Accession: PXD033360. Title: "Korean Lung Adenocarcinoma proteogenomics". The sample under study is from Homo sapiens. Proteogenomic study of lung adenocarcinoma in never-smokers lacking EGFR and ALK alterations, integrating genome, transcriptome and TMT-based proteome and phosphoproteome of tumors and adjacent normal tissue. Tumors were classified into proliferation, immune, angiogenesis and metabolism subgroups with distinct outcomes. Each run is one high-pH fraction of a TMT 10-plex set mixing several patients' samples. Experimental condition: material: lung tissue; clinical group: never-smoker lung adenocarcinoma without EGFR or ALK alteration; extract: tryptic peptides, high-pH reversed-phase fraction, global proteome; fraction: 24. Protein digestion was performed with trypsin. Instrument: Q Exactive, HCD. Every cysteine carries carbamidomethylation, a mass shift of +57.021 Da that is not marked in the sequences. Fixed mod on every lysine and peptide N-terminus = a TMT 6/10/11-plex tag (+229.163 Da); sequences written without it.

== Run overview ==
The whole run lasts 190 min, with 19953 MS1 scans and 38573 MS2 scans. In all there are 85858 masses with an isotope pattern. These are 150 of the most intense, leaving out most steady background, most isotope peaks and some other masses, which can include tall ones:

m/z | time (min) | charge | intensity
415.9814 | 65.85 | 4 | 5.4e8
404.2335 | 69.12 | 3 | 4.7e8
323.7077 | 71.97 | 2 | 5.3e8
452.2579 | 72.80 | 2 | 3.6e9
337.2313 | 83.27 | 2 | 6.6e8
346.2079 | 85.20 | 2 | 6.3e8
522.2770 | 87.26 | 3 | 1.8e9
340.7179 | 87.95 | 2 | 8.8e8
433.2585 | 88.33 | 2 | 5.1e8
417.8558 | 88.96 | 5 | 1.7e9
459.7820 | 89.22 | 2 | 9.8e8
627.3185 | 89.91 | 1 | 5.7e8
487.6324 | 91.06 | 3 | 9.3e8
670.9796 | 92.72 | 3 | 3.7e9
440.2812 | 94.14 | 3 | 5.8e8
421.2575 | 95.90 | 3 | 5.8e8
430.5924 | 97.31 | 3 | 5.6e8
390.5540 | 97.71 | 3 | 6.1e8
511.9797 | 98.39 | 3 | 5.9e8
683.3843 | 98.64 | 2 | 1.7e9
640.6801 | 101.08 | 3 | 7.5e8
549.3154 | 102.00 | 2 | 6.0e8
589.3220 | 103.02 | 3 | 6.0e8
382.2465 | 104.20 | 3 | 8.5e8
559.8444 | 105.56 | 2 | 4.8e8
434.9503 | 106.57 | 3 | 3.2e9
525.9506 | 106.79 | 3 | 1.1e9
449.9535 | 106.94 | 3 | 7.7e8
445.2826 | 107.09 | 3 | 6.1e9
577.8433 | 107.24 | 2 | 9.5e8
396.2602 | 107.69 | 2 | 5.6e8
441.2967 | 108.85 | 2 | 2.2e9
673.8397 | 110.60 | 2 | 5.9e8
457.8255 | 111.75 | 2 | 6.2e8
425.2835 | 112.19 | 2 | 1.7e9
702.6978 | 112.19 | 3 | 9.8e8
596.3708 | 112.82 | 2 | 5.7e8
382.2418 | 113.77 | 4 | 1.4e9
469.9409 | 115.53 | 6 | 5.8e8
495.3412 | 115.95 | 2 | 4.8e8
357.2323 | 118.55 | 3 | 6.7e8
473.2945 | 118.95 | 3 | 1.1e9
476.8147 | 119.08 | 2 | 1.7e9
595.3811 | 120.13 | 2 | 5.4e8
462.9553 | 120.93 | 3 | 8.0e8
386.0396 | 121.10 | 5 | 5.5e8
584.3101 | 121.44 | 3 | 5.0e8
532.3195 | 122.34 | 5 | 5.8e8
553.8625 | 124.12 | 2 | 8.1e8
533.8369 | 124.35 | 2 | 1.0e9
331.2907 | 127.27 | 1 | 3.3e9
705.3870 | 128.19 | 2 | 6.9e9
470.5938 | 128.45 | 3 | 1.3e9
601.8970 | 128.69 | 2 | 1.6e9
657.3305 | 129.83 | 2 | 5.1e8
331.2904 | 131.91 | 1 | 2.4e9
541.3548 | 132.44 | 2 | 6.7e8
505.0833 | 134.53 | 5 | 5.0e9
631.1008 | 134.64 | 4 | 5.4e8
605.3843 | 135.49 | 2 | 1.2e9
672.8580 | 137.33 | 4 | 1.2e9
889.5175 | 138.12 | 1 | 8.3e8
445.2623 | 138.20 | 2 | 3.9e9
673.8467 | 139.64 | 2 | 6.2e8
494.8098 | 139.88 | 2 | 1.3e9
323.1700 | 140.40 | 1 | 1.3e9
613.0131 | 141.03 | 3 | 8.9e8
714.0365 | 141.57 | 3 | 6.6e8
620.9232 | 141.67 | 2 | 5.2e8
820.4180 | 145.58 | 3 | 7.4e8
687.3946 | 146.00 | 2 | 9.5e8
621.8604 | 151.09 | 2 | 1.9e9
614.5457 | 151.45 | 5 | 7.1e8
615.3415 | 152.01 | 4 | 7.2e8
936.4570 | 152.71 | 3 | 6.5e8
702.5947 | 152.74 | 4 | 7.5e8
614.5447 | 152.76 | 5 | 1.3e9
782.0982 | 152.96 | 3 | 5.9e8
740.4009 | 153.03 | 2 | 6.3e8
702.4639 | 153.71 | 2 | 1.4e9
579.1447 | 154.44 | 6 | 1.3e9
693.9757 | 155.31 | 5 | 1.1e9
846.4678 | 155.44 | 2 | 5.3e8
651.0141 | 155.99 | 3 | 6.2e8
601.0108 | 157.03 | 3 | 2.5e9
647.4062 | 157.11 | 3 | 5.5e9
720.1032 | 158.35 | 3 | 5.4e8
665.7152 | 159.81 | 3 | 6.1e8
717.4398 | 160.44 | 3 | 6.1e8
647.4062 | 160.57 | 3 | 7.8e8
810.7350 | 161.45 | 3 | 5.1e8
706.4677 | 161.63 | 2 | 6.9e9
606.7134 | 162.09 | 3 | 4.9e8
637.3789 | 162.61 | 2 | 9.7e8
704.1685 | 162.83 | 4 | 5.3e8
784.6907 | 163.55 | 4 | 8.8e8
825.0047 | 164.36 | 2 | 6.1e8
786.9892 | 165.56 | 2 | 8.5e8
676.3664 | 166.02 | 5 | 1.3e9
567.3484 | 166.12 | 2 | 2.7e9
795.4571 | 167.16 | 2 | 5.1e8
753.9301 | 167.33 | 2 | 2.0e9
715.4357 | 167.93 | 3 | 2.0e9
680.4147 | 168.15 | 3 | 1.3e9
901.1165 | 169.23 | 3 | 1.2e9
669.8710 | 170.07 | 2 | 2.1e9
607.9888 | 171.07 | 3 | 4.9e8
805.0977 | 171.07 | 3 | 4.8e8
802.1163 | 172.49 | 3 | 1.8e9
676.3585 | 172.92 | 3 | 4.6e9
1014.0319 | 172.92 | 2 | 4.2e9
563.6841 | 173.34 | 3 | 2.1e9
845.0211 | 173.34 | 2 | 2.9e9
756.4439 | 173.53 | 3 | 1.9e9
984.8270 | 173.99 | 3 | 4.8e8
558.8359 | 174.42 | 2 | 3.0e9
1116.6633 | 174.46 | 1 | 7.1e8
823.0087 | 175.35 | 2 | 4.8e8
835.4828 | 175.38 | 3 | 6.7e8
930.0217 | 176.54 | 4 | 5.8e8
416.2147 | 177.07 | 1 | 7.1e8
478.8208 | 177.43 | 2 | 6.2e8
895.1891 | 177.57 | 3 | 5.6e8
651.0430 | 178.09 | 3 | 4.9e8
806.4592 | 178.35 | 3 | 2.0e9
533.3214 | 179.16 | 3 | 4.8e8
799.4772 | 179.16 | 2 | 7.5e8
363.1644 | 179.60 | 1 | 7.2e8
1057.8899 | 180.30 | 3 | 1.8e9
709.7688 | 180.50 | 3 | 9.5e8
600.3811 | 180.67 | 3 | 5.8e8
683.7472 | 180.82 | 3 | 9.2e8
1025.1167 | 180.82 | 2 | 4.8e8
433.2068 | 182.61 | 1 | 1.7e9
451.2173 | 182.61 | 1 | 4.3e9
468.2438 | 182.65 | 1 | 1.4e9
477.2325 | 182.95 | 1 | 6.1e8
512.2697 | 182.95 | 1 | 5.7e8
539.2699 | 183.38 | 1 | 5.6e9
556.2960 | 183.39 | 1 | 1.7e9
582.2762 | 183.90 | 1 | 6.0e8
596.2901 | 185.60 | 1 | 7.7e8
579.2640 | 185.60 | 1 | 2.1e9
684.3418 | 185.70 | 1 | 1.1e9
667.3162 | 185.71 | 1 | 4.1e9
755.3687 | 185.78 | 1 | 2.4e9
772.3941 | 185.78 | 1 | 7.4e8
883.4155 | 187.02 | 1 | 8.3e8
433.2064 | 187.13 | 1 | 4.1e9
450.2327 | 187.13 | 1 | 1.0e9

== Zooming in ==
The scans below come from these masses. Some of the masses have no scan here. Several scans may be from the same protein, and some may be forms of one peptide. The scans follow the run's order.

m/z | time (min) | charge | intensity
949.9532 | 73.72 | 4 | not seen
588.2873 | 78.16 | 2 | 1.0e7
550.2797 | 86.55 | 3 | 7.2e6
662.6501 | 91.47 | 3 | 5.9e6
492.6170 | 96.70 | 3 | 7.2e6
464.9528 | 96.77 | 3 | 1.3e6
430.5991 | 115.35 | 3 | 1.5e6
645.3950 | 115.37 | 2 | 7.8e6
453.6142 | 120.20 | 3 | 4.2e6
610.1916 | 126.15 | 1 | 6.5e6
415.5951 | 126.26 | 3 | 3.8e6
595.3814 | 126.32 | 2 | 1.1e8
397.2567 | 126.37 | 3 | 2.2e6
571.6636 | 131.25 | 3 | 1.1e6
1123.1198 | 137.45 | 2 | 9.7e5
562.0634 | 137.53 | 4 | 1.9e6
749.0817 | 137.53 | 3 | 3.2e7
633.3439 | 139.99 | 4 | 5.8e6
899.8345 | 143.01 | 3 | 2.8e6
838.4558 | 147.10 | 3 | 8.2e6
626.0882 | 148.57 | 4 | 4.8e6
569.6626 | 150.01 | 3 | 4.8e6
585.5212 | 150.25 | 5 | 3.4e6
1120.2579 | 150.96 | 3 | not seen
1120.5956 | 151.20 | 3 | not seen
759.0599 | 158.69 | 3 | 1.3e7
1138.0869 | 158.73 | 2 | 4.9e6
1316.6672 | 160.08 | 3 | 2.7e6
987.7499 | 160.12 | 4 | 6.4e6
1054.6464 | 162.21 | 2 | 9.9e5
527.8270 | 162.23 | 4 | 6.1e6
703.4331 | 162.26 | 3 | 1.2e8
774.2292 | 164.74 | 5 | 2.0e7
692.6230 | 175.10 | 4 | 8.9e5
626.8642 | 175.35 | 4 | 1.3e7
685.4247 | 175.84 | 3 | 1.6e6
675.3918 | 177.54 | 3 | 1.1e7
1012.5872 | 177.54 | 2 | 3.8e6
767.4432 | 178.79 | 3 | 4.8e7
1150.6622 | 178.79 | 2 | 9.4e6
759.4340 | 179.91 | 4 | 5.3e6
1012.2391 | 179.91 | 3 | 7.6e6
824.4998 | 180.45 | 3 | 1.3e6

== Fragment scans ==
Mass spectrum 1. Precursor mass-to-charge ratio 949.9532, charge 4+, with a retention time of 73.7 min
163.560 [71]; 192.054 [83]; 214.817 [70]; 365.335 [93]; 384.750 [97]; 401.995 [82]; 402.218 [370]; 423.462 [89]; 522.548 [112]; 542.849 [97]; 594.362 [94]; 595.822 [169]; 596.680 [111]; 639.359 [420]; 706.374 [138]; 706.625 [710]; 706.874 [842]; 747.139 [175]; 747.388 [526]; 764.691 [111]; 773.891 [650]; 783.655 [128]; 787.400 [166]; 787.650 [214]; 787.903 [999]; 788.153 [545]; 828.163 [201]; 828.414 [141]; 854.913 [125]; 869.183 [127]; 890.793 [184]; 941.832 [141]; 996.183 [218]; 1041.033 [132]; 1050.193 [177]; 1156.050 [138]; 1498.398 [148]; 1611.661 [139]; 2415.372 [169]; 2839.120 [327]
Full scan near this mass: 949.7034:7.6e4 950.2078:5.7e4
Candidate: no reliable match

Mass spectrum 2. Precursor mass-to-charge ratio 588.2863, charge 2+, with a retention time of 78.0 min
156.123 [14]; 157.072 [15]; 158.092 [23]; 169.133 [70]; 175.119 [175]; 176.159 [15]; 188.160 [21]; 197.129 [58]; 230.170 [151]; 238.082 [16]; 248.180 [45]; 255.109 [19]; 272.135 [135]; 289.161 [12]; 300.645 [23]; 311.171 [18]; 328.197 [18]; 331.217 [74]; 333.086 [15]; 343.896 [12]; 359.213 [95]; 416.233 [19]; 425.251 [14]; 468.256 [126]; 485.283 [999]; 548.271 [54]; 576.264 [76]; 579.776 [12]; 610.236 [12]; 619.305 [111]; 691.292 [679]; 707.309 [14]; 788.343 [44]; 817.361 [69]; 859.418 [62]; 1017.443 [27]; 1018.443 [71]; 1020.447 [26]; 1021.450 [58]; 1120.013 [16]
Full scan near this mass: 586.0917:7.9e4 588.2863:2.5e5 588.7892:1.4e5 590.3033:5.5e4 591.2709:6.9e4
Candidate: EGCDPVNR [near certain]
Annotation:
  485.28 y4
  691.29 b4
  175.12 y1
  230.17 intact tag
  272.14 y2-17
  468.26 y4-17
  359.21 b1
  576.26 b3
  331.22 a1
  169.13 int PV-28
  817.36 y7
  197.13 int PV
  548.27 a3
  788.34 b5
  158.09 y1-17
  416.23 b2
  311.17 int PVN
  333.09 int GCD
  289.16 y2
  579.78 parent-17^2

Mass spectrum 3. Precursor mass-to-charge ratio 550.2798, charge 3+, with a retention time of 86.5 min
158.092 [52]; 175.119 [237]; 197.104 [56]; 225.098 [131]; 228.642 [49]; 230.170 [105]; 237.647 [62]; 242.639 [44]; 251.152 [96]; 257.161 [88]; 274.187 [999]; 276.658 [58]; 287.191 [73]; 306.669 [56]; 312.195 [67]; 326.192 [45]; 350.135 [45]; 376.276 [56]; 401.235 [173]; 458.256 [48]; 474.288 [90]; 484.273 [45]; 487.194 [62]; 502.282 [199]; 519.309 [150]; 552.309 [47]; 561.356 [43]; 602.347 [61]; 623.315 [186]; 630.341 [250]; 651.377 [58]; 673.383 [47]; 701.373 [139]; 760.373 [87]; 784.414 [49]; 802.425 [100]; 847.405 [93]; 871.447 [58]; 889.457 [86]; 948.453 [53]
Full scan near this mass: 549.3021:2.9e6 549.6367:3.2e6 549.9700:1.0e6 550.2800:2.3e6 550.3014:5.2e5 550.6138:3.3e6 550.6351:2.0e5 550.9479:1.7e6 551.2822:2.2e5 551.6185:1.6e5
Candidate: GNTQATSHSFDVR [near certain]
Annotation:
  274.19 y2
  630.34 b4
  175.12 y1
  502.28 b3
  623.32 y5
  401.24 b2
  701.37 b5
  225.10 int SH
  230.17 intact tag
  802.43 b6
  847.41 y7
  474.29 a3
  257.16 y2-17
  760.37 y6
  889.46 b7
  287.19 b1
  487.19 int HSFD
  602.35 a4
  871.45 b7-18
  197.10 int SH-28
  948.45 y8
  158.09 y1-17
  784.41 b6-18
  673.38 a5
  350.14 int SFD
  484.27 b3-18

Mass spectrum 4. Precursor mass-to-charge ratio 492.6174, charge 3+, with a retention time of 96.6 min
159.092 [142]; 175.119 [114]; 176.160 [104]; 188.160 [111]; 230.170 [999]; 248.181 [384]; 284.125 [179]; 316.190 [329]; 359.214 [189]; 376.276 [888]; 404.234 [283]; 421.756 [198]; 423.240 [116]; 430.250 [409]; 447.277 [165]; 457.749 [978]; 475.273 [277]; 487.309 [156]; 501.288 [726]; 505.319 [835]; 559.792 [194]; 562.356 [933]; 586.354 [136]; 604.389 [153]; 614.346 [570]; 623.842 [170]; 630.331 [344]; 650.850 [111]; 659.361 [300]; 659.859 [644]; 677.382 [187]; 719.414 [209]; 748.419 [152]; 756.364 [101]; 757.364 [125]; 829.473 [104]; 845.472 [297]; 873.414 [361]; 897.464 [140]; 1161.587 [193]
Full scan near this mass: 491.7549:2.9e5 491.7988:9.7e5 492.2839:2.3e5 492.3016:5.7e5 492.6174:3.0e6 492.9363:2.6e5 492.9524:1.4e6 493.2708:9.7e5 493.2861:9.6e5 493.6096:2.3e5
Candidate: SSARPADWK [near certain]
Annotation:
  230.17 intact tag
  457.75 b7^2
  562.36 y2
  376.28 y1
  501.29 y6^2
  614.35 b4-17
  316.19 b4^2
  845.47 y5
  404.23 b2
  475.27 b3
  677.38 y3
  284.13 int PAD
  447.28 a3
  748.42 y4
  159.09 immonium W
  897.46 b7-17
  423.24 y5^2
Apparently also in the isolation window: EAAEQDVEK (3+), giving b2 430.25, y2 505.32, y3 604.39, b4 630.33, y4 719.41, b6 873.41

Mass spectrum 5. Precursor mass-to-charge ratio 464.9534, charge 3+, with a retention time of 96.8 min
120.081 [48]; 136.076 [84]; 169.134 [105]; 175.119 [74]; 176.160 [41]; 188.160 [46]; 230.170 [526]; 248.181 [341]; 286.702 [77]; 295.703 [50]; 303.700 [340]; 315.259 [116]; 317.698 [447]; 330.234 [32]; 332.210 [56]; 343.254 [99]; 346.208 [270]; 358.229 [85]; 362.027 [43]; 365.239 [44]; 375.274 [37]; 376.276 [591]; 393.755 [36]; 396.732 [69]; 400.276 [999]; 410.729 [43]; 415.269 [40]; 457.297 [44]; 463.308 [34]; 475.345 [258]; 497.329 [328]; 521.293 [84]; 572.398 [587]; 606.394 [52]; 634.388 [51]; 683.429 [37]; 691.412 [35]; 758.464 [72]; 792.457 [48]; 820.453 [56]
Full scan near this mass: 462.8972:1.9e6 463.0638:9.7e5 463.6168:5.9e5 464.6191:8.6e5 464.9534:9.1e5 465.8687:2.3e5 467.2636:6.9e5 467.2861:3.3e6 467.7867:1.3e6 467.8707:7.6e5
Candidate: not identified

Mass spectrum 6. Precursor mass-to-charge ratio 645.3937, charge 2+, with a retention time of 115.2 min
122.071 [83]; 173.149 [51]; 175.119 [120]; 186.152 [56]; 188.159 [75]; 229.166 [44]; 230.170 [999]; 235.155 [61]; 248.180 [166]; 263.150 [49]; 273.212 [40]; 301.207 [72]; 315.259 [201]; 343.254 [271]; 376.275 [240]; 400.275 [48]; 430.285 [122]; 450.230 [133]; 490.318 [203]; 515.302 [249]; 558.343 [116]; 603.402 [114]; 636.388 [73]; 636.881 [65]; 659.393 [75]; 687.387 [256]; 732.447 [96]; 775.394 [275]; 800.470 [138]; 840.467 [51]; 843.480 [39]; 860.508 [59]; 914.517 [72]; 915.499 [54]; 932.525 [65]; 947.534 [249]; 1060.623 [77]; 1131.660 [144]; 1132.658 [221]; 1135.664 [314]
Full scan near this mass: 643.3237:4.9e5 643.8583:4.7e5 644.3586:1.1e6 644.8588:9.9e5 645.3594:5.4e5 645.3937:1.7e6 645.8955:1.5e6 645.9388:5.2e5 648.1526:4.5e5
Candidate: LSQEINK [near certain]
Annotation:
  230.17 intact tag
  343.25 b1
  687.39 b4
  947.53 y6
  376.28 y1
  490.32 y2
  315.26 a1
  800.47 b5
  430.29 b2
  558.34 b3
  603.40 y3
  732.45 y4
  659.39 a4
  636.39 parent-18^2
  914.52 b6
  636.88 parent-17^2
  860.51 y5
  843.48 y5-17

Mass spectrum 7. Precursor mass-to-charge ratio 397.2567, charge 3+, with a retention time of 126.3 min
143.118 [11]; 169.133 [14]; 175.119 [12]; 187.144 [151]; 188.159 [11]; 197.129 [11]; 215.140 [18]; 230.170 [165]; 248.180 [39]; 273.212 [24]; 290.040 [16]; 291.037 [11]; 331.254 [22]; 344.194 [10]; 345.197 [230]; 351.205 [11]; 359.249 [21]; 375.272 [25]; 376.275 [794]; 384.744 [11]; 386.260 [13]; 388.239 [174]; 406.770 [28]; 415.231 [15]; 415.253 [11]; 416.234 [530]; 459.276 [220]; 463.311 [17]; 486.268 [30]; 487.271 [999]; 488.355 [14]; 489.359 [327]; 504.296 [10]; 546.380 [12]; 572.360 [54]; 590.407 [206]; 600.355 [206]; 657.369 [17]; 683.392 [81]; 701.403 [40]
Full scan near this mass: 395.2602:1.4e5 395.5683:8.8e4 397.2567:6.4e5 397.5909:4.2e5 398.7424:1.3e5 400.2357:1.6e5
Candidate: DAAITLK [near certain]
Annotation:
  487.27 b3
  376.28 y1
  416.23 b2
  489.36 y2
  345.20 b1
  459.28 a3
  600.36 b4
  590.41 y3
  388.24 a2
  230.17 intact tag
  187.14 int IT-28
  683.39 b5-18
  572.36 a4
  701.40 b5
  359.25 y1-17
  215.14 int IT
  197.13 int IT-18

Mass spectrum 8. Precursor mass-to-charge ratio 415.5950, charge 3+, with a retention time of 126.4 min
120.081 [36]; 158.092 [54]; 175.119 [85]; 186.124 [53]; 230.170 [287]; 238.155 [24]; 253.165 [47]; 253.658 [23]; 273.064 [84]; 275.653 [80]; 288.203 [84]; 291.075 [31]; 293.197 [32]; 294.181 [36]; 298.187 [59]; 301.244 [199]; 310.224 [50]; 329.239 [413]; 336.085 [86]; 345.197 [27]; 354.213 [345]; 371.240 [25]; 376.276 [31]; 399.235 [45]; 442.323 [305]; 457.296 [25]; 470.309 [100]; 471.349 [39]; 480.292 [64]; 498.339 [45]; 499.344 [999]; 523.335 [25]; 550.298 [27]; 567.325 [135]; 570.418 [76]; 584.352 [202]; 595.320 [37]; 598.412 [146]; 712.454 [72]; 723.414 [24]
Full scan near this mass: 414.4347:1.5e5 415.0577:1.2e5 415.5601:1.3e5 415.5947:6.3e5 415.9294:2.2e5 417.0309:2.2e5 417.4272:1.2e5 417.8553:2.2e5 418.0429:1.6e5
Candidate: unidentified

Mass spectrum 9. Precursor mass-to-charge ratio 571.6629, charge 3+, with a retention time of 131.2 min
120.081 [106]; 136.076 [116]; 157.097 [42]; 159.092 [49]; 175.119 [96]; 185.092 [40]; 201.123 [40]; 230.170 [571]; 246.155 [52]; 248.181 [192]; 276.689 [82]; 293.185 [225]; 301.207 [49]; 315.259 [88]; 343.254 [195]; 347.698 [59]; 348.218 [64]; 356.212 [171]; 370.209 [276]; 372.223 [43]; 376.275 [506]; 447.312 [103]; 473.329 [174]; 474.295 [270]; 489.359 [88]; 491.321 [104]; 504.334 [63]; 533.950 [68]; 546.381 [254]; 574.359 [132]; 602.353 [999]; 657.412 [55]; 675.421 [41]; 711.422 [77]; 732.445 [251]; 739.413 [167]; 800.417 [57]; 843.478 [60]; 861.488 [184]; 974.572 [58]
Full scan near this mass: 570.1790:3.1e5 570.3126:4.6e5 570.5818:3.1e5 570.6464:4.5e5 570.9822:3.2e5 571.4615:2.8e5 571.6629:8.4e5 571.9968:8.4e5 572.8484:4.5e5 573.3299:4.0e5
Candidate: IMQHLEGEGLK [near certain]
Annotation:
  602.35 b3
  230.17 intact tag
  376.28 y1
  370.21 b4^2
  474.30 b2
  546.38 y3
  732.45 y5
  343.25 b1
  861.49 y6
  739.41 b4
  574.36 a3
  315.26 a1
  489.36 y2
  711.42 a4
  843.48 y6-18
  974.57 y7
  657.41 y4-18
  675.42 y4

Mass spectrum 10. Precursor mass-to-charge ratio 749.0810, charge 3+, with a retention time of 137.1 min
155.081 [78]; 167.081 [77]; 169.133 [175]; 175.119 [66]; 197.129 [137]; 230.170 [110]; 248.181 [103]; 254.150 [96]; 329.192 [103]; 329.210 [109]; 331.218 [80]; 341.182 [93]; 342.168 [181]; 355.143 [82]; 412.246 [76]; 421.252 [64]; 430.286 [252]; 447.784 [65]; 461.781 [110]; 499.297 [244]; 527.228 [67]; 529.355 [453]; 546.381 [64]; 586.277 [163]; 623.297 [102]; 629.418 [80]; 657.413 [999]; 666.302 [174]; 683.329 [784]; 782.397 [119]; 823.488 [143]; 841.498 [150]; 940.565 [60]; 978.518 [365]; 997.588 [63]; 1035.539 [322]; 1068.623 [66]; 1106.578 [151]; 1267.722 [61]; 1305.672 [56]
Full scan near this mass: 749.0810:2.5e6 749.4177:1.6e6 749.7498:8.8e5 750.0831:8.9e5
Candidate: TVVQPSVGAAAGPVVPPCPGR [near certain]
Annotation:
  657.41 b4
  683.33 y6
  529.36 b3
  978.52 y9
  1035.54 y10
  430.29 b2
  342.17 y6^2
  169.13 int PV-28
  666.30 y6-17
  586.28 y5
  1106.58 y11
  841.50 b6
  823.49 b6-18
  197.13 int PV
  782.40 y7
  230.17 intact tag
  329.19 y3
  254.15 int GPV
  341.18 int PSVG
  355.14 int PPC
  629.42 a4
  331.22 b1
  155.08 int GP
  1068.62 b9
  175.12 y1
  997.59 b8
  1267.72 b12
  940.57 b7
  1305.67 y14

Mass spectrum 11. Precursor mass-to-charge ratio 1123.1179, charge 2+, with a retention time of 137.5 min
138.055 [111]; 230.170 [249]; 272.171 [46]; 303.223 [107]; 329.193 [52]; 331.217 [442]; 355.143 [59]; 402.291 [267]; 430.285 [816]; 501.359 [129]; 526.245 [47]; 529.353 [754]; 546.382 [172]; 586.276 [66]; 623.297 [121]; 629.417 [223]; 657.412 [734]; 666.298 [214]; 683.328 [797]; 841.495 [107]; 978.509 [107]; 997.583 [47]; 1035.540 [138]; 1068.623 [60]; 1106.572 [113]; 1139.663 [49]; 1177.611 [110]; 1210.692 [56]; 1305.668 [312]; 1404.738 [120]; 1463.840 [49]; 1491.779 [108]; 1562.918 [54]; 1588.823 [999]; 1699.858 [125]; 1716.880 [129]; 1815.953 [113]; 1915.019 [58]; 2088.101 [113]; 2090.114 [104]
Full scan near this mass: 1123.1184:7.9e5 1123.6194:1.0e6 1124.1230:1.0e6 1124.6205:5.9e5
The same neutral mass as scan 10, in a different charge state and at about the same time. Shared peaks include that scan's b9, y3, y5, y6, y9, y10, y11 and y14.
Candidate: TVVQPSVGAAAGPVVPPCPGR [near certain]
Annotation:
  1588.82 y17
  430.29 b2
  683.33 y6
  529.35 b3
  657.41 b4
  331.22 b1
  1305.67 y14
  402.29 a2
  230.17 intact tag
  629.42 a4
  666.30 y6-17
  1035.54 y10
  501.36 a3
  1716.88 y18
  1699.86 y18-17
  1404.74 y15
  1106.57 y11
  1815.95 y19
  1177.61 y12
  1491.78 y16
  303.22 a1
  978.51 y9
  841.50 b6
  586.28 y5
  1068.62 b9
  355.14 int PPC
  1915.02 y20
  1210.69 b11
  1562.92 b15
  329.19 y3
  1463.84 b14
  1139.66 b10
  997.58 b8

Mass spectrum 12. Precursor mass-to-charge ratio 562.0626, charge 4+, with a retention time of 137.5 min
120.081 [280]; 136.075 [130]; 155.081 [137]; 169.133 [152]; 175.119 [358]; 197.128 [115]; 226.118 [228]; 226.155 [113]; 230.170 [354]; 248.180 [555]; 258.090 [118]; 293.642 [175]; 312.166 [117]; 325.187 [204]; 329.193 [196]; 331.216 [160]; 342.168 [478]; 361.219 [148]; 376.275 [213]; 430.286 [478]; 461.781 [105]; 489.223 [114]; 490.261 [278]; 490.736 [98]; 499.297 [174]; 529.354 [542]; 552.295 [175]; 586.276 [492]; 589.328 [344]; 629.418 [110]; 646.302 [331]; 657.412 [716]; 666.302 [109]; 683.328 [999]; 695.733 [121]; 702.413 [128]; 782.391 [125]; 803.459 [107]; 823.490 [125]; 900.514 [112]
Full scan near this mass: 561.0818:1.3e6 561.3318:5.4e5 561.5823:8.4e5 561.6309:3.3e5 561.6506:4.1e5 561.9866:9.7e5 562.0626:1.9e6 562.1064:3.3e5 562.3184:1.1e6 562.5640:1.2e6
The same neutral mass as scan 11, in a different charge state and at about the same time. The peaks in common include that scan's b1, b2, b3, b4, y3, y5 and y6.
Candidate: TVVQPSVGAAAGPVVPPCPGR [near certain]
Annotation:
  683.33 y6
  657.41 b4
  529.35 b3
  586.28 y5
  342.17 y6^2
  430.29 b2
  175.12 y1
  230.17 intact tag
  226.12 int QP
  325.19 int VQP
  329.19 y3
  293.64 y5^2
  331.22 b1
  169.13 int PV-28
  155.08 int GP
  782.39 y7
  823.49 b6-18
  258.09 int PC
  312.17 y3-17
  197.13 int PV
  489.22 y4
  629.42 a4
  666.30 y6-17

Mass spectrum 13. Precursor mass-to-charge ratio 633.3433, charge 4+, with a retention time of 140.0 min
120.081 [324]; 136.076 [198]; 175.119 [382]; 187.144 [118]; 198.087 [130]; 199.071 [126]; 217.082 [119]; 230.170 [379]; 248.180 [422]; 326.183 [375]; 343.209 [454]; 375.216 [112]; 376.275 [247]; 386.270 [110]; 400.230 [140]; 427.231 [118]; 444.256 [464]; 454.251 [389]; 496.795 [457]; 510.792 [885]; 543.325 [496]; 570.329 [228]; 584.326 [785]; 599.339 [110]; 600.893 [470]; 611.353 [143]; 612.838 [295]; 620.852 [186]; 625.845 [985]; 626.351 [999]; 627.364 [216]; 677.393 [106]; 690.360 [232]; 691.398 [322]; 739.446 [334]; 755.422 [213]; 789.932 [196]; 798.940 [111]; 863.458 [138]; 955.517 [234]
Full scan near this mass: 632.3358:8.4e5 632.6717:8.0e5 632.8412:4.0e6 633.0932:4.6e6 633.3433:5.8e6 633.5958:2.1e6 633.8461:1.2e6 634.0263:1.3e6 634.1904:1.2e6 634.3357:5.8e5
Candidate: RHPETGLFTLQSELM(+15.99)VTPAR at M+2 [near certain]
Annotation:
  626.35 b9-18^2 13C
  625.85 b9-18^2
  510.79 b7^2
  584.33 b8^2
  543.33 y5
  444.26 y4
  343.21 y3
  454.25 b6^2
  175.12 y1
  230.17 intact tag
  326.18 y3-17
  739.45 y7-64
  120.08 immonium F
  691.40 b10^2
  955.52 y9-64
  690.36 y6
  755.42 b11^2
  789.93 b12-18^2
  863.46 b13^2
  199.07 int SE-18
  217.08 int SE
  427.23 y4-17
  375.22 b4^2
  798.94 b12^2
  386.27 b1

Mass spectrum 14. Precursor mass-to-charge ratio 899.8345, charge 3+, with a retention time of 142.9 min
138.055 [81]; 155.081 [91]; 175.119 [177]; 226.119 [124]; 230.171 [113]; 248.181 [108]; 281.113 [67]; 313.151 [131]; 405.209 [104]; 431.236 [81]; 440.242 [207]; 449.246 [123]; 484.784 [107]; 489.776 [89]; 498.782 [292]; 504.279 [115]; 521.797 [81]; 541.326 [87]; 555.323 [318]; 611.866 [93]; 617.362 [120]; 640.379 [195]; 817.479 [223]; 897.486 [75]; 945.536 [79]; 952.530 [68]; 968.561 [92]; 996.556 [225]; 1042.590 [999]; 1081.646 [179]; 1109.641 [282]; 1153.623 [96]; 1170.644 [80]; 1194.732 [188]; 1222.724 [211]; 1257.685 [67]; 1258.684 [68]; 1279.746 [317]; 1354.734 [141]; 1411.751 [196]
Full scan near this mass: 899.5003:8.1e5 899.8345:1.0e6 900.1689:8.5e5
Candidate: STM(+15.99)PPTTVILGPSQPQSLIVTER [likely] / STMPP(+15.99)TTVILGPSQPQSLIVTER [long shot] / STMP(+15.99)PTTVILGPSQPQSLIVTER [long shot]
Annotation for the first candidate:
  1042.59 y9
  1279.75 b11-64
  1109.64 b9-64
  996.56 b8-64
  817.48 y7
  1222.72 b10-64
  1411.75 y13
  175.12 y1
  1354.73 y12
  313.15 int PSQ
  617.36 y5
  504.28 y4
  230.17 intact tag
  405.21 y3
  1153.62 y10-17
  521.80 y9^2
  1170.64 y10
  945.54 y8
  897.49 b7-64
  1258.68 y11 13C
  1257.69 y11

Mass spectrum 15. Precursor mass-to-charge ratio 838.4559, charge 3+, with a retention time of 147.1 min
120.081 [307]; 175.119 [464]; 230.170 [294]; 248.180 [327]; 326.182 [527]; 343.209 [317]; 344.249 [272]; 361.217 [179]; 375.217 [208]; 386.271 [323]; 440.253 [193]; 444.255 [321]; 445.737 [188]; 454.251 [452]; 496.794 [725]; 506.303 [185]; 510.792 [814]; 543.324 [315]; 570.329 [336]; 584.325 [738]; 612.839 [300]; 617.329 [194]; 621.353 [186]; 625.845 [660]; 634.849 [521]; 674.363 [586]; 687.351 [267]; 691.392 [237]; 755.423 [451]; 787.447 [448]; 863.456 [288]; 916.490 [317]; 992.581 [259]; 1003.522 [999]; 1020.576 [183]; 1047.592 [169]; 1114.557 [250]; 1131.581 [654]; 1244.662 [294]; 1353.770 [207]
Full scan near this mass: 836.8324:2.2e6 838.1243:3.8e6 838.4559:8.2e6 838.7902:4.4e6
Candidate: RHPETGLFTLQSELMVTPAR at M+1 [near certain]
Annotation:
  1003.52 y9
  510.79 b7^2
  584.33 b8^2
  625.85 b9-18^2
  1131.58 y10
  674.36 y6
  326.18 y3-17
  634.85 b9^2
  175.12 y1
  454.25 b6^2
  755.42 b11^2
  787.45 y7
  386.27 b1
  444.26 y4
  343.21 y3
  916.49 y8
  543.32 y5
  120.08 immonium F
  1244.66 y11
  230.17 intact tag
  863.46 b13^2
  992.58 a7
  1114.56 y10-17
  691.39 b10^2
  375.22 b4^2
  445.74 b6-17^2
  506.30 b2-17
  1020.58 b7

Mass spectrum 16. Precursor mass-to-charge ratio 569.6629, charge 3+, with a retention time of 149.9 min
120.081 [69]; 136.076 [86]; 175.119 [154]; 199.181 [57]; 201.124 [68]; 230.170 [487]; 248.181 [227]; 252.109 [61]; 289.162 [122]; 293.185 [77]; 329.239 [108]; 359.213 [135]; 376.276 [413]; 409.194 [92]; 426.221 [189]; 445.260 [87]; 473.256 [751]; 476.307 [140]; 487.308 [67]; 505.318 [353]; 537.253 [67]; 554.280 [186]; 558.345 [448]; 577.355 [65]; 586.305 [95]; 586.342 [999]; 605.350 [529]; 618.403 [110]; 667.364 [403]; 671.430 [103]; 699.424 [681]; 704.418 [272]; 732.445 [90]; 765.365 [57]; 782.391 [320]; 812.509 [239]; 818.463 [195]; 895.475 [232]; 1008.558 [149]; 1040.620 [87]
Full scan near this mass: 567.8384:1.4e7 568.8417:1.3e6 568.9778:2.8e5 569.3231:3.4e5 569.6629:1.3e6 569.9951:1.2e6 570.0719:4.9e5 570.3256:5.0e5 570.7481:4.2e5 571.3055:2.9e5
Candidate: ENLLLLDLQHNR [near certain]
Annotation:
  586.34 b3
  473.26 b2
  699.42 b4
  230.17 intact tag
  558.35 a3
  667.36 y5
  782.39 y6
  812.51 b5
  895.48 y7
  426.22 y3
  554.28 y4
  175.12 y1
  1008.56 y8
  359.21 b1
  289.16 y2
  671.43 a4
  409.19 y3-17
  1040.62 b7
  445.26 a2
  537.25 y4-17
  252.11 int HN
  765.37 y6-17

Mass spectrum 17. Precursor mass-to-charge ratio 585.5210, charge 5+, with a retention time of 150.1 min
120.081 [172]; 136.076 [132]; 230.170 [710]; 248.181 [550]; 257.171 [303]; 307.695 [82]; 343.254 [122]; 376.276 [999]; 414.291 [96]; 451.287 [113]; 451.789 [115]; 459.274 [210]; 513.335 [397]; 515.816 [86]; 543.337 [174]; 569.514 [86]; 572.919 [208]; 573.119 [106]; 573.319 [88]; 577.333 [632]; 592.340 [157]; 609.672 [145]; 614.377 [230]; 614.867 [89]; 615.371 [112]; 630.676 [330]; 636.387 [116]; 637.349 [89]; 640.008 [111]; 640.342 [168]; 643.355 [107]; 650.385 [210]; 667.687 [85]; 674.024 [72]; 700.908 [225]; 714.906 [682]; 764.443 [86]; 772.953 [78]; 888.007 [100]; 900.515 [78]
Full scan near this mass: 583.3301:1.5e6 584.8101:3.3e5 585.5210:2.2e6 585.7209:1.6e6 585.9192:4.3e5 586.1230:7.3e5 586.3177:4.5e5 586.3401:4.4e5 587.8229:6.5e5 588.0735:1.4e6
Candidate: IAEAFRLPTAEVM(+15.99)FCTLNTHK [very likely]
Annotation:
  376.28 y1
  230.17 intact tag
  714.91 b11^2
  513.34 y2
  257.17 y2^2
  614.38 b4
  650.39 b10^2
  459.27 b6^2
  543.34 b3
  120.08 immonium F
  343.25 b1
  615.37 b9^2 13C
  414.29 b2
  614.87 b9^2
  764.44 b12^2
  515.82 b7^2
  307.70 y3^2
  900.52 b6-17

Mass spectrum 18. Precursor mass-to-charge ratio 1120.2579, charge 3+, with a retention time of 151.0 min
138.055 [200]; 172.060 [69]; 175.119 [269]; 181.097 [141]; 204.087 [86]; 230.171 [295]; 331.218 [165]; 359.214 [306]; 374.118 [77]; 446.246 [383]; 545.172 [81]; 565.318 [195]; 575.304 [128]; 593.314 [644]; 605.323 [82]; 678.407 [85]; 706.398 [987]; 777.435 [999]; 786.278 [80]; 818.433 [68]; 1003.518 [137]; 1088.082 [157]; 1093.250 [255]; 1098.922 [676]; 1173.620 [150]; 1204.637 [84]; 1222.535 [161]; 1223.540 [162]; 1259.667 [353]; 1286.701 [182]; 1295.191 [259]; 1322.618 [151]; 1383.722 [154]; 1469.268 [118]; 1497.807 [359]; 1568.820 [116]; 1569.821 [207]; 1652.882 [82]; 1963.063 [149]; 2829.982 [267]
Candidate: ESFLAPSSGVQPTLAM(+15.99)PNIAVGQNVTVTER [very likely]
Annotation:
  777.44 b5
  706.40 b4
  1098.92 parent-64^3
  593.31 b3
  446.25 b2
  1497.81 y14
  359.21 b1
  230.17 intact tag
  175.12 y1
  565.32 a3
  1286.70 y12
  331.22 a1
  1383.72 y27^2
  1173.62 y11
  1963.06 y19-64
  1003.52 y9
  575.30 b3-18
  678.41 a4
  1204.64 b10
  605.32 y5
  818.43 y7

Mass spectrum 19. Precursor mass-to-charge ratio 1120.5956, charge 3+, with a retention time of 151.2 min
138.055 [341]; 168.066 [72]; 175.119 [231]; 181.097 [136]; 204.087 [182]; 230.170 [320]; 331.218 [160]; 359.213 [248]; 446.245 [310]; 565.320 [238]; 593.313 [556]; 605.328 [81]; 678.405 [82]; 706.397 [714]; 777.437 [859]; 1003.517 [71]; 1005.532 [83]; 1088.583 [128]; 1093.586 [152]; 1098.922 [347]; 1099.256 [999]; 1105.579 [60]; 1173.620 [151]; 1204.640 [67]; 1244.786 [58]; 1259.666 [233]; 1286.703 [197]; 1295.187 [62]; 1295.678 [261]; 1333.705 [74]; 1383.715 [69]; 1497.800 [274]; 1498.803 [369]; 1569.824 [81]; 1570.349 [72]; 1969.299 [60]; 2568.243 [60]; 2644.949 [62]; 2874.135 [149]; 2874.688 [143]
Candidate: ESFLAPSSGVQPTLAM(+15.99)PNIAVGQNVTVTER at M+1 [likely] / ESFLAPSSGVQP(+15.99)TLAMPNIAVGQNVTVTER at M+1 [long shot]
Annotation for the first candidate:
  1099.26 parent-64^3 13C
  777.44 b5
  706.40 b4
  593.31 b3
  1498.80 y14 13C
  1098.92 parent-64^3
  230.17 intact tag
  446.25 b2
  1497.80 y14
  359.21 b1
  565.32 a3
  175.12 y1
  1286.70 y12
  331.22 a1
  1173.62 y11
  678.41 a4
  605.33 y5
  1003.52 y9
  1383.72 y27^2
  1204.64 b10
  1105.58 b9

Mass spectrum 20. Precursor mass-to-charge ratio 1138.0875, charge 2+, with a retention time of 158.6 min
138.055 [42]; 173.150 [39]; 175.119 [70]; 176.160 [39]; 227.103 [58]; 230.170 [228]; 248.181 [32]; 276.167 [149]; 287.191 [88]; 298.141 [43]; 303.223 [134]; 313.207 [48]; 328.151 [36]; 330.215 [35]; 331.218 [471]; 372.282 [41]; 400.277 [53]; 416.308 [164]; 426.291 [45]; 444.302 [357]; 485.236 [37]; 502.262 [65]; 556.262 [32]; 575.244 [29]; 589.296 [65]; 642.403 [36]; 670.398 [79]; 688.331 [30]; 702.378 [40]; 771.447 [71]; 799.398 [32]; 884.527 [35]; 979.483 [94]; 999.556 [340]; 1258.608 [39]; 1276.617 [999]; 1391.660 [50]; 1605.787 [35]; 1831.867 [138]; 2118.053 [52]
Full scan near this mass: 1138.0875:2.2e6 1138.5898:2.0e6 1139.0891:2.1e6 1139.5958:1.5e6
Candidate: TLPETLDPAEYNISPETR [near certain]
Annotation:
  1276.62 y11
  331.22 b1
  444.30 b2
  999.56 b7
  230.17 intact tag
  416.31 a2
  276.17 y2
  1831.87 y16
  303.22 a1
  979.48 y8
  670.40 b4
  771.45 b5
  175.12 y1
  502.26 y4
  589.30 y5
  227.10 int PE
  426.29 b2-18
  298.14 int PAE
  702.38 y6
  1258.61 y11-18
  485.24 y4-17
  328.15 int PET
  642.40 a4
  884.53 b6
  1605.79 y14
  799.40 y7-17
  556.26 int PETLD
  688.33 int PAEYNI
  575.24 int PAEYN

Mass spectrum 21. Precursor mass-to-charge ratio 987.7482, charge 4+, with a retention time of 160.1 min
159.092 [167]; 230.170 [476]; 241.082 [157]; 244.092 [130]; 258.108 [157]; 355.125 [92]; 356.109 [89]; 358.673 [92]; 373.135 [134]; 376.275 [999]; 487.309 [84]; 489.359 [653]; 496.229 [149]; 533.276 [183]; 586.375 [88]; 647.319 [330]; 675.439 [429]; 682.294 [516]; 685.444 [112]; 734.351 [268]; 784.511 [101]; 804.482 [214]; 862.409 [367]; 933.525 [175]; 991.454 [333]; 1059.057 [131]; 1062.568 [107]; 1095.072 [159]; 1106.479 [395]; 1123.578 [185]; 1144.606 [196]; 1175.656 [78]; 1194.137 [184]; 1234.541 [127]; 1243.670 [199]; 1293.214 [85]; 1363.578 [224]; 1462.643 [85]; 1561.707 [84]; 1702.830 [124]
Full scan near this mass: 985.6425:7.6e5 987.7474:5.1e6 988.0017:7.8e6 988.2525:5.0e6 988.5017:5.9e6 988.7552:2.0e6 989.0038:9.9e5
Candidate: SSENSQEDQEVVVVKEPDEGELEEEWLK [near certain]
Annotation:
  376.28 y1
  489.36 y2
  230.17 intact tag
  675.44 y3
  1106.48 b8
  862.41 b6
  991.45 b7
  647.32 b4
  734.35 b5
  1363.58 b10
  804.48 y4
  1243.67 y17^2
  1144.61 y15^2
  1123.58 b16^2
  1194.14 y16^2
  533.28 b3
  933.53 y5
  159.09 immonium W
  1095.07 y14^2
  258.11 int QE
  373.14 int QED
  1059.06 b15^2
  244.09 int EN
  1234.54 b9
  1702.83 y12
  685.44 int VVKE
  1062.57 y6
  355.13 int QED-18
  586.38 int VKE
  1462.64 b11
  1293.21 y18^2
  1561.71 b12
  487.31 int KE
  1175.66 y7

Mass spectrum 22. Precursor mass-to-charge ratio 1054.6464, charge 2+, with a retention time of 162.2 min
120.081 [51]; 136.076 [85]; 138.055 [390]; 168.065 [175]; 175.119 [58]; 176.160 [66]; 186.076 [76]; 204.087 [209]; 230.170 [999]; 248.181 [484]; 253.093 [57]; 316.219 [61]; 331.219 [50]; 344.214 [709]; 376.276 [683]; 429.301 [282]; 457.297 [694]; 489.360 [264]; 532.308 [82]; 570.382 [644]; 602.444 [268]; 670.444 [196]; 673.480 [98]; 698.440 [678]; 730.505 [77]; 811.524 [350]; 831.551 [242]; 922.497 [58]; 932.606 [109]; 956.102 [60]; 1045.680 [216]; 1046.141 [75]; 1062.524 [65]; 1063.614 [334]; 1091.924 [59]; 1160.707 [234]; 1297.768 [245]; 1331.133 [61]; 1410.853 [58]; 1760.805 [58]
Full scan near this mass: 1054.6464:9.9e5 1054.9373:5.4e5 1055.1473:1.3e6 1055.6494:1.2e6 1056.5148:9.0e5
Candidate: NILQLHDLTTGALLK [near certain]
Annotation:
  230.17 intact tag
  344.21 b1
  457.30 b2
  376.28 y1
  698.44 b4
  570.38 b3
  811.52 b5
  1063.61 b7
  429.30 a2
  602.44 y3
  489.36 y2
  1297.77 y10
  831.55 y6
  1160.71 y9
  1045.68 y8
  670.44 a4
  932.61 y7
  673.48 y4
  532.31 b7^2
  730.51 y5
  1046.14 parent-17^2
  316.22 a1
  1410.85 y11
  253.09 int HD

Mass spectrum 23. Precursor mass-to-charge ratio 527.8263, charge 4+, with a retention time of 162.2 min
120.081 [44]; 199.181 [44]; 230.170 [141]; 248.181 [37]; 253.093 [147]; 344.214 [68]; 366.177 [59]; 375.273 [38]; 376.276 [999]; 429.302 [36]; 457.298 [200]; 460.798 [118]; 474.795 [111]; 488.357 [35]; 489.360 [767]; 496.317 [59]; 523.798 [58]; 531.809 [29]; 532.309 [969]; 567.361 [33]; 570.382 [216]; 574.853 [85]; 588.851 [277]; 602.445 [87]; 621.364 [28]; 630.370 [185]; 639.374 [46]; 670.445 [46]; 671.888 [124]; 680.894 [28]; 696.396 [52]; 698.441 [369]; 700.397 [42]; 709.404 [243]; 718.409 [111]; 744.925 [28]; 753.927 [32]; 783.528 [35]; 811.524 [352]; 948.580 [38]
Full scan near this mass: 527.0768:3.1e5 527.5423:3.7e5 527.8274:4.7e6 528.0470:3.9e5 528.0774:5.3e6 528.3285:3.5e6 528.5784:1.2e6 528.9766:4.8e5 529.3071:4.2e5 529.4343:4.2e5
Same neutral mass as scan 22, in a different charge state and at about the same time. The peaks in common include scan 22's b2, b3, b4, b5, b7^2, y1, y2 and y3.
Candidate: NILQLHDLTTGALLK [near certain]
Annotation:
  376.28 y1
  532.31 b7^2
  489.36 y2
  698.44 b4
  811.52 b5
  588.85 b8^2
  709.40 b11-18^2
  570.38 b3
  457.30 b2
  630.37 b9-18^2
  253.09 int HD
  230.17 intact tag
  474.80 b6^2
  718.41 b11^2
  602.45 y3
  344.21 b1
  366.18 int LHD
  523.80 b7-17^2
  639.37 b9^2
  670.45 a4
  948.58 b6
  429.30 a2
  783.53 a5
  753.93 b12^2
  680.89 b10-18^2
  744.93 b12-18^2

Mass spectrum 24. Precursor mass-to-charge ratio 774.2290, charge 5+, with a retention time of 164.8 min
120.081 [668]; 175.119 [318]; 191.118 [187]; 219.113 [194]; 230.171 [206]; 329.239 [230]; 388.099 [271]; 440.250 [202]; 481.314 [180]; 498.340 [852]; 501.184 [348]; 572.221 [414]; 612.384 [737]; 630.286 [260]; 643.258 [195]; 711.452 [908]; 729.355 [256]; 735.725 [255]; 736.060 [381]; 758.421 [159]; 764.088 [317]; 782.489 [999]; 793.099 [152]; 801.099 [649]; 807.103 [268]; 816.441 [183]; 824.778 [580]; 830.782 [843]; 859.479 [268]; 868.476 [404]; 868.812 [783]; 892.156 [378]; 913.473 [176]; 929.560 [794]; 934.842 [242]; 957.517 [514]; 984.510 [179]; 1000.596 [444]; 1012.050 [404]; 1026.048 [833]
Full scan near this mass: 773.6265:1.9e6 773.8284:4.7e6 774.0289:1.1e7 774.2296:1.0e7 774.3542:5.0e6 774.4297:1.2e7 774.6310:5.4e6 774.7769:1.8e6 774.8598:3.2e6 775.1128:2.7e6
Candidate: VIGTLEEVHMPQNGINHP(+15.99)GITALAQAFAVNPLLR at M+1 [toss-up] / VIGTLEEVHM(+15.99)PQNGINHPGITALAQAFAVNPLLR at M+1 [long shot] / VIGTLEEVHM(+15.99)PQN(+0.98)GINHPGITALAQAFAVNPLLR [long shot]
Annotation for the first candidate:
  782.49 y7
  711.45 y6
  498.34 y4
  929.56 y8
  612.38 y5
  120.08 immonium F
  1000.60 y9
  175.12 y1
  329.24 b1
  230.17 intact tag
  481.31 y4-17

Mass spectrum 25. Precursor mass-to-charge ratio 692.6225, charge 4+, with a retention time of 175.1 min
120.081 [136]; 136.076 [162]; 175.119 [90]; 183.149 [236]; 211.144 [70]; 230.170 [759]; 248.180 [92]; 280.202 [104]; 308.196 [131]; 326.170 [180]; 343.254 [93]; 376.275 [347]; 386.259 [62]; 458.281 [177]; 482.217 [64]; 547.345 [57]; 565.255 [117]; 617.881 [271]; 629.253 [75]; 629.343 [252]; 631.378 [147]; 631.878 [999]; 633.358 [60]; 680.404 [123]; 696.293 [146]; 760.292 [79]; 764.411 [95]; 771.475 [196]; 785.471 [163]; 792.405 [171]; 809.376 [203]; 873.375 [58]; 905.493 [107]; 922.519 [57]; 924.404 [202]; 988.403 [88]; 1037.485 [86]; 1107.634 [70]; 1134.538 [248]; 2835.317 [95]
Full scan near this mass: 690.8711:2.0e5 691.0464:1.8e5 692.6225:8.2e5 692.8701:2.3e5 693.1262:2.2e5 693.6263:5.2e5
Candidate: LDGNYLKPPIPLDLMM(+15.99)CFR [very likely]
Annotation:
  631.88 b7^2
  230.17 intact tag
  629.34 b4
  1134.54 y9-64
  183.15 int PI-28
  809.38 y6-64
  924.40 y7-64
  326.17 int PLD
  458.28 b2
  792.41 b5
  785.47 b10^2
  136.08 immonium Y
  696.29 y5-64
  120.08 immonium F
  308.20 int PPI
  680.40 b8^2
  565.26 y4-64
  905.49 b6
  764.41 a5
  343.25 b1
  175.12 y1
  988.40 y7
  1037.49 y8-64
  760.29 y5
  629.25 y4
  211.14 int PI
  482.22 y3
  633.36 int PPIPLD
  873.38 y6

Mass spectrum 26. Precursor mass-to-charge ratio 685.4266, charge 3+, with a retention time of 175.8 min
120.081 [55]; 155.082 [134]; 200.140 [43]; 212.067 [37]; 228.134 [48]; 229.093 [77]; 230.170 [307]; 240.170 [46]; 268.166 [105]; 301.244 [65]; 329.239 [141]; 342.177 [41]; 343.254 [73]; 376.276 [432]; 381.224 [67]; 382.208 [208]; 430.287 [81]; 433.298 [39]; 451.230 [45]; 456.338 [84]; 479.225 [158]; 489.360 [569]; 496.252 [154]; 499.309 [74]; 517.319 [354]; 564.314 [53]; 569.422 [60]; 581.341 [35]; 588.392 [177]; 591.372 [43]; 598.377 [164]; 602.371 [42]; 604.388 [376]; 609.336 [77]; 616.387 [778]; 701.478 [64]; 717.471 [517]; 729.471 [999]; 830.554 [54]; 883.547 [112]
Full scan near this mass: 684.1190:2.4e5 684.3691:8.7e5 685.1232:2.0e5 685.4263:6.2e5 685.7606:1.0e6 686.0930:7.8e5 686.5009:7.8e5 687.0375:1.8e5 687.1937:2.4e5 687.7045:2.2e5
Candidate: VTSVIPGLNNIIDIK [near certain]
Annotation:
  729.47 b5
  616.39 b4
  489.36 y2
  717.47 y4
  376.28 y1
  604.39 y3
  517.32 b3
  230.17 intact tag
  382.21 int PGLN
  588.39 a4
  598.38 b4-18
  496.25 int PGLNN
  329.24 b1
  155.08 int PG
  883.55 b7
  268.17 int IPG
  430.29 b2
  229.09 int NN
  609.34 int PGLNNI
  499.31 b3-18
  301.24 a1
  701.48 a5
  830.55 y5
  228.13 int LN
  200.14 int LN-28
  342.18 int LNN

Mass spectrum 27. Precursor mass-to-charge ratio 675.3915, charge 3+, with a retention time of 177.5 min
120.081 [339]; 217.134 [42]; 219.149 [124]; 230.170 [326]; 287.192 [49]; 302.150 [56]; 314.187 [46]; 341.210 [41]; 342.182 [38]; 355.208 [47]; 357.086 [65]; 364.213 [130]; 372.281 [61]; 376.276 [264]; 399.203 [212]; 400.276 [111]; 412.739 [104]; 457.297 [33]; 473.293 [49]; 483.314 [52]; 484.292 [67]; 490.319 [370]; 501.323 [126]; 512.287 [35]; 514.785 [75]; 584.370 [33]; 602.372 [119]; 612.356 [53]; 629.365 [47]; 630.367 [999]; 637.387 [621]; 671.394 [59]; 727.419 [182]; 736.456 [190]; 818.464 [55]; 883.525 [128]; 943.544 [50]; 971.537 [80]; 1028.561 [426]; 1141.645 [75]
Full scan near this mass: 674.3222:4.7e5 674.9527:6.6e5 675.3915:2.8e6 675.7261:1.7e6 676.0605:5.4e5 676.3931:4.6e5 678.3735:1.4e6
Candidate: GITEPPFGIFVFNK [near certain]
Annotation:
  630.37 b4
  637.39 y3
  1028.56 b8
  490.32 y2
  120.08 immonium F
  230.17 intact tag
  376.28 y1
  399.20 int PPFG
  736.46 y4
  727.42 b5
  883.53 y5
  501.32 b3
  602.37 a4
  400.28 b2
  971.54 b7
  1141.65 b9
  372.28 a2
  302.15 int PFG
  612.36 b4-18
  483.31 b3-18
  943.54 a7
  287.19 b1
  473.29 y2-17
  342.18 int PPF
  512.29 int PPFGI

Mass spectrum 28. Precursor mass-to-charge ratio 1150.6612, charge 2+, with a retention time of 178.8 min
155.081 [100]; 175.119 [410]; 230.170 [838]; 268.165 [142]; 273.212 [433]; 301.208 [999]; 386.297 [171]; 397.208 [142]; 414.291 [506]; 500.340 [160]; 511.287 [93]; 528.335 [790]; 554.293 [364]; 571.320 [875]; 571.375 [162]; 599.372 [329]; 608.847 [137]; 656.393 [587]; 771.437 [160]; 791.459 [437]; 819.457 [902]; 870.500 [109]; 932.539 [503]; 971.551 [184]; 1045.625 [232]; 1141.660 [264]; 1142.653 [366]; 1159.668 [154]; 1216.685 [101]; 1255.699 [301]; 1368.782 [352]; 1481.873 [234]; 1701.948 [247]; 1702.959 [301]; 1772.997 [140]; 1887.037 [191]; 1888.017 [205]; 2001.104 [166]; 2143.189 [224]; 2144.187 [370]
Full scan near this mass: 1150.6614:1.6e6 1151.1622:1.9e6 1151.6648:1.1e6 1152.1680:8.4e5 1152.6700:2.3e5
Candidate: ALNAGYILNGLTVSIPGLER [near certain]
Annotation:
  301.21 b1
  819.46 b6
  571.32 y5
  230.17 intact tag
  528.34 b3
  656.39 b5
  414.29 b2
  932.54 b7
  791.46 a6
  273.21 a1
  175.12 y1
  1142.65 y11 13C
  554.29 y5-17
  1368.78 y13
  599.37 b4
  1255.70 y12
  1702.96 y16 13C
  1141.66 y11
  1701.95 y16
  1481.87 y14
  1045.63 b8
  1887.04 y18
  971.55 y9
  386.30 a2
  571.38 a4
  500.34 a3
  771.44 y7
  1159.67 b9
  397.21 int PGLE
  268.17 int IPG
  1773.00 y17
  870.50 y8
  1216.69 b10
  155.08 int PG

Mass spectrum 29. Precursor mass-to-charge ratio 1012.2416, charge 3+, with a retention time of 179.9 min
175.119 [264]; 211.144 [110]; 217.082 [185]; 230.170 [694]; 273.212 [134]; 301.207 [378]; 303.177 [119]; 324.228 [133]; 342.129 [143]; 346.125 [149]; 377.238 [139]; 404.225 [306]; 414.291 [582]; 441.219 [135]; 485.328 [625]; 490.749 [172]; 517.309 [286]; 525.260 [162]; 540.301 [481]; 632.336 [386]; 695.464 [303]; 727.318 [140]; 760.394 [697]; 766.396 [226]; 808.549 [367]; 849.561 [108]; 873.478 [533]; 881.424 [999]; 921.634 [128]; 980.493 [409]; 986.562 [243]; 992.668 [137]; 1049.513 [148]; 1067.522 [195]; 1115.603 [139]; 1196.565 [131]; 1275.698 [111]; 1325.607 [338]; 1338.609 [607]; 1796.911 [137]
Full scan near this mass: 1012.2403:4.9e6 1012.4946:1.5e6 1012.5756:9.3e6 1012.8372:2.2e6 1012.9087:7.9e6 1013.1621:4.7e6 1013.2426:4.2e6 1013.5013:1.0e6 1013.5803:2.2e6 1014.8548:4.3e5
Candidate: ALAPLLLAFVTKPNSALESCSFAR [very likely]
Annotation:
  230.17 intact tag
  485.33 b3
  1338.61 y12
  414.29 b2
  301.21 b1
  808.55 b6
  695.46 b5
  175.12 y1
  727.32 y6
  1796.91 y14
  992.67 b8
  273.21 a1
  324.23 int PLL
  921.63 b7
  1275.70 y21^2

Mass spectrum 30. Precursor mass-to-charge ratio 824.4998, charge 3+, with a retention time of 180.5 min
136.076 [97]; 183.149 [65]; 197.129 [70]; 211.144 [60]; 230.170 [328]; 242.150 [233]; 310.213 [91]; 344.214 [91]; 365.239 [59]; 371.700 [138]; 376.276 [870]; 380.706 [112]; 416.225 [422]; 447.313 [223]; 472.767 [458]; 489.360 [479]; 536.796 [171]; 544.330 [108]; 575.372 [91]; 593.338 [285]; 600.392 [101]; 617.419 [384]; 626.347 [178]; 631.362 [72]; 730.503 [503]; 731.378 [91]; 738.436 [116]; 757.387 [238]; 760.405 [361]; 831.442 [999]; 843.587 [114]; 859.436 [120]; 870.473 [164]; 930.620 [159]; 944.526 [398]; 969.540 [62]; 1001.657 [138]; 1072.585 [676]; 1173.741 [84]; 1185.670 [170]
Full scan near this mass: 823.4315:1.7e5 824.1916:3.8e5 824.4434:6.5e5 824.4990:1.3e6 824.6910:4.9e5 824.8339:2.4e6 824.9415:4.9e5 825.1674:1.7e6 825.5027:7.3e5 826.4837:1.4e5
Candidate: VSQSEALQILTAASILQIK [near certain]
Annotation:
  831.44 b6
  376.28 y1
  1072.59 b8
  730.50 y4
  489.36 y2
  944.53 b7
  617.42 y3
  760.41 b5
  230.17 intact tag
  242.15 int LQ
  1185.67 b9
  930.62 y6
  1001.66 y7
  843.59 y5
  544.33 b3
  600.39 y3-17
  1173.74 y9
  631.36 b4

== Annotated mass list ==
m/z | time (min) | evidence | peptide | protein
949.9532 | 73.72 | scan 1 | unknown | -
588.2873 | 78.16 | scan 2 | EGCDPVNR | PREP
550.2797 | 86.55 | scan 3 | GNTQATSHSFDVR | ODR4
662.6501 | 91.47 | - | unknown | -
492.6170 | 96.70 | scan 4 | SSARPADWK | ODR4
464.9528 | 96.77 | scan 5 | unknown | -
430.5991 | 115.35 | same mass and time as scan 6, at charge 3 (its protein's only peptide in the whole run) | LSQEINK | LCP2 (rests on one peptide)
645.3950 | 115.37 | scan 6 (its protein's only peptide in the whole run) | LSQEINK | LCP2 (rests on one peptide)
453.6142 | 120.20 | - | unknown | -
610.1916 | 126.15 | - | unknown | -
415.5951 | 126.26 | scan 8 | unknown | -
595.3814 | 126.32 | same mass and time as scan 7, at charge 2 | DAAITLK | ARHGAP1
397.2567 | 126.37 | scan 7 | DAAITLK | ARHGAP1
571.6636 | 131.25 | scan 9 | IMQHLEGEGLK | MTG1
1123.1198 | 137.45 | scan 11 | TVVQPSVGAAAGPVVPPCPGR | AHSG
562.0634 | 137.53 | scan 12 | TVVQPSVGAAAGPVVPPCPGR | AHSG
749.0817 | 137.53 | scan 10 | TVVQPSVGAAAGPVVPPCPGR | AHSG
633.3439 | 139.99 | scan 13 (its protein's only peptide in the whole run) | RHPETGLFTLQSELM(+15.99)VTPAR at M+2 | AGER (rests on one peptide)
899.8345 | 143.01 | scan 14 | STM(+15.99)PPTTVILGPSQPQSLIVTER (site uncertain) | DSG2
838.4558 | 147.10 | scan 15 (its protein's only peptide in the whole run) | RHPETGLFTLQSELMVTPAR at M+1 | AGER (rests on one peptide)
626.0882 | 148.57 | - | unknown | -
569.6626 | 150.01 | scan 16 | ENLLLLDLQHNR | PRELP
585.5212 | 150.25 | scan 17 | IAEAFRLPTAEVM(+15.99)FCTLNTHK | GIPC1
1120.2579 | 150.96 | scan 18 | ESFLAPSSGVQPTLAM(+15.99)PNIAVGQNVTVTER | DSG2
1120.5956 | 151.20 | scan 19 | ESFLAPSSGVQPTLAM(+15.99)PNIAVGQNVTVTER at M+1 (site uncertain) | DSG2
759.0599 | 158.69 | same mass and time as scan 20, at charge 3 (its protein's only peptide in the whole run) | TLPETLDPAEYNISPETR | NDUFB4 (rests on one peptide)
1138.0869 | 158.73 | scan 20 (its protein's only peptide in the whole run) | TLPETLDPAEYNISPETR | NDUFB4 (rests on one peptide)
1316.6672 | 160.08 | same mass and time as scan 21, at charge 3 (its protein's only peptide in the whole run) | SSENSQEDQEVVVVKEPDEGELEEEWLK | ARHGAP18 (rests on one peptide)
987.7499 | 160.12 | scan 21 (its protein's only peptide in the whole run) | SSENSQEDQEVVVVKEPDEGELEEEWLK | ARHGAP18 (rests on one peptide)
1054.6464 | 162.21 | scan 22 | NILQLHDLTTGALLK | PREP
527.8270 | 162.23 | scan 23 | NILQLHDLTTGALLK | PREP
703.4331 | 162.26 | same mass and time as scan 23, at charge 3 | NILQLHDLTTGALLK | PREP
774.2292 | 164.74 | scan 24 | VIGTLEEVHMPQNGINHP(+15.99)GITALAQAFAVNPLLR at M+1 (modification uncertain) | RANGAP1
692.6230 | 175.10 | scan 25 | LDGNYLKPPIPLDLMM(+15.99)CFR | PRELP
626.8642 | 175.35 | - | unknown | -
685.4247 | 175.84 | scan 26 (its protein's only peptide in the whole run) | VTSVIPGLNNIIDIK | BPIFA1 (rests on one peptide)
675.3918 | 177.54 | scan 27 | GITEPPFGIFVFNK | DSG2
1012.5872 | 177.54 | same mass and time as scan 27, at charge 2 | GITEPPFGIFVFNK | DSG2
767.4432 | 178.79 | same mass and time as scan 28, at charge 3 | ALNAGYILNGLTVSIPGLER | COPG1
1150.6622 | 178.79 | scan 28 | ALNAGYILNGLTVSIPGLER | COPG1
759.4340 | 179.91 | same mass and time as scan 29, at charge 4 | ALAPLLLAFVTKPNSALESCSFAR | RANGAP1
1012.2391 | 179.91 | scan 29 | ALAPLLLAFVTKPNSALESCSFAR | RANGAP1
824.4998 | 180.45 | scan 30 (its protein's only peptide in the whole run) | VSQSEALQILTAASILQIK | ZBTB20 (rests on one peptide)

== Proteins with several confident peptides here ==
- Scans 2, 22 and 23: 2 peptides of Prolyl endopeptidase (PREP, P48147). These scans cover residues 253-260 and 359-373 of its 710 residues.
- Scans 3 and 4: 2 peptides of Protein odr-4 homolog (ODR4, Q5SWX8). These scans cover residues 159-167 and 243-255 of its 454 residues.
- Scans 14, 18, 19 and 27: 3 peptides of Desmoglein-2 (DSG2, Q14126). These scans cover residues 93-106, 944-966 and 1020-1049 of its 1118 residues.
- Scans 16 and 25: 2 peptides of Prolargin (PRELP, P51888). These scans cover residues 195-206 and 357-375 of its 382 residues.
- Scans 24 and 29: 2 peptides of Ran GTPase-activating protein 1 (RANGAP1, P46060). These scans cover residues 206-239 and 554-577 of its 587 residues.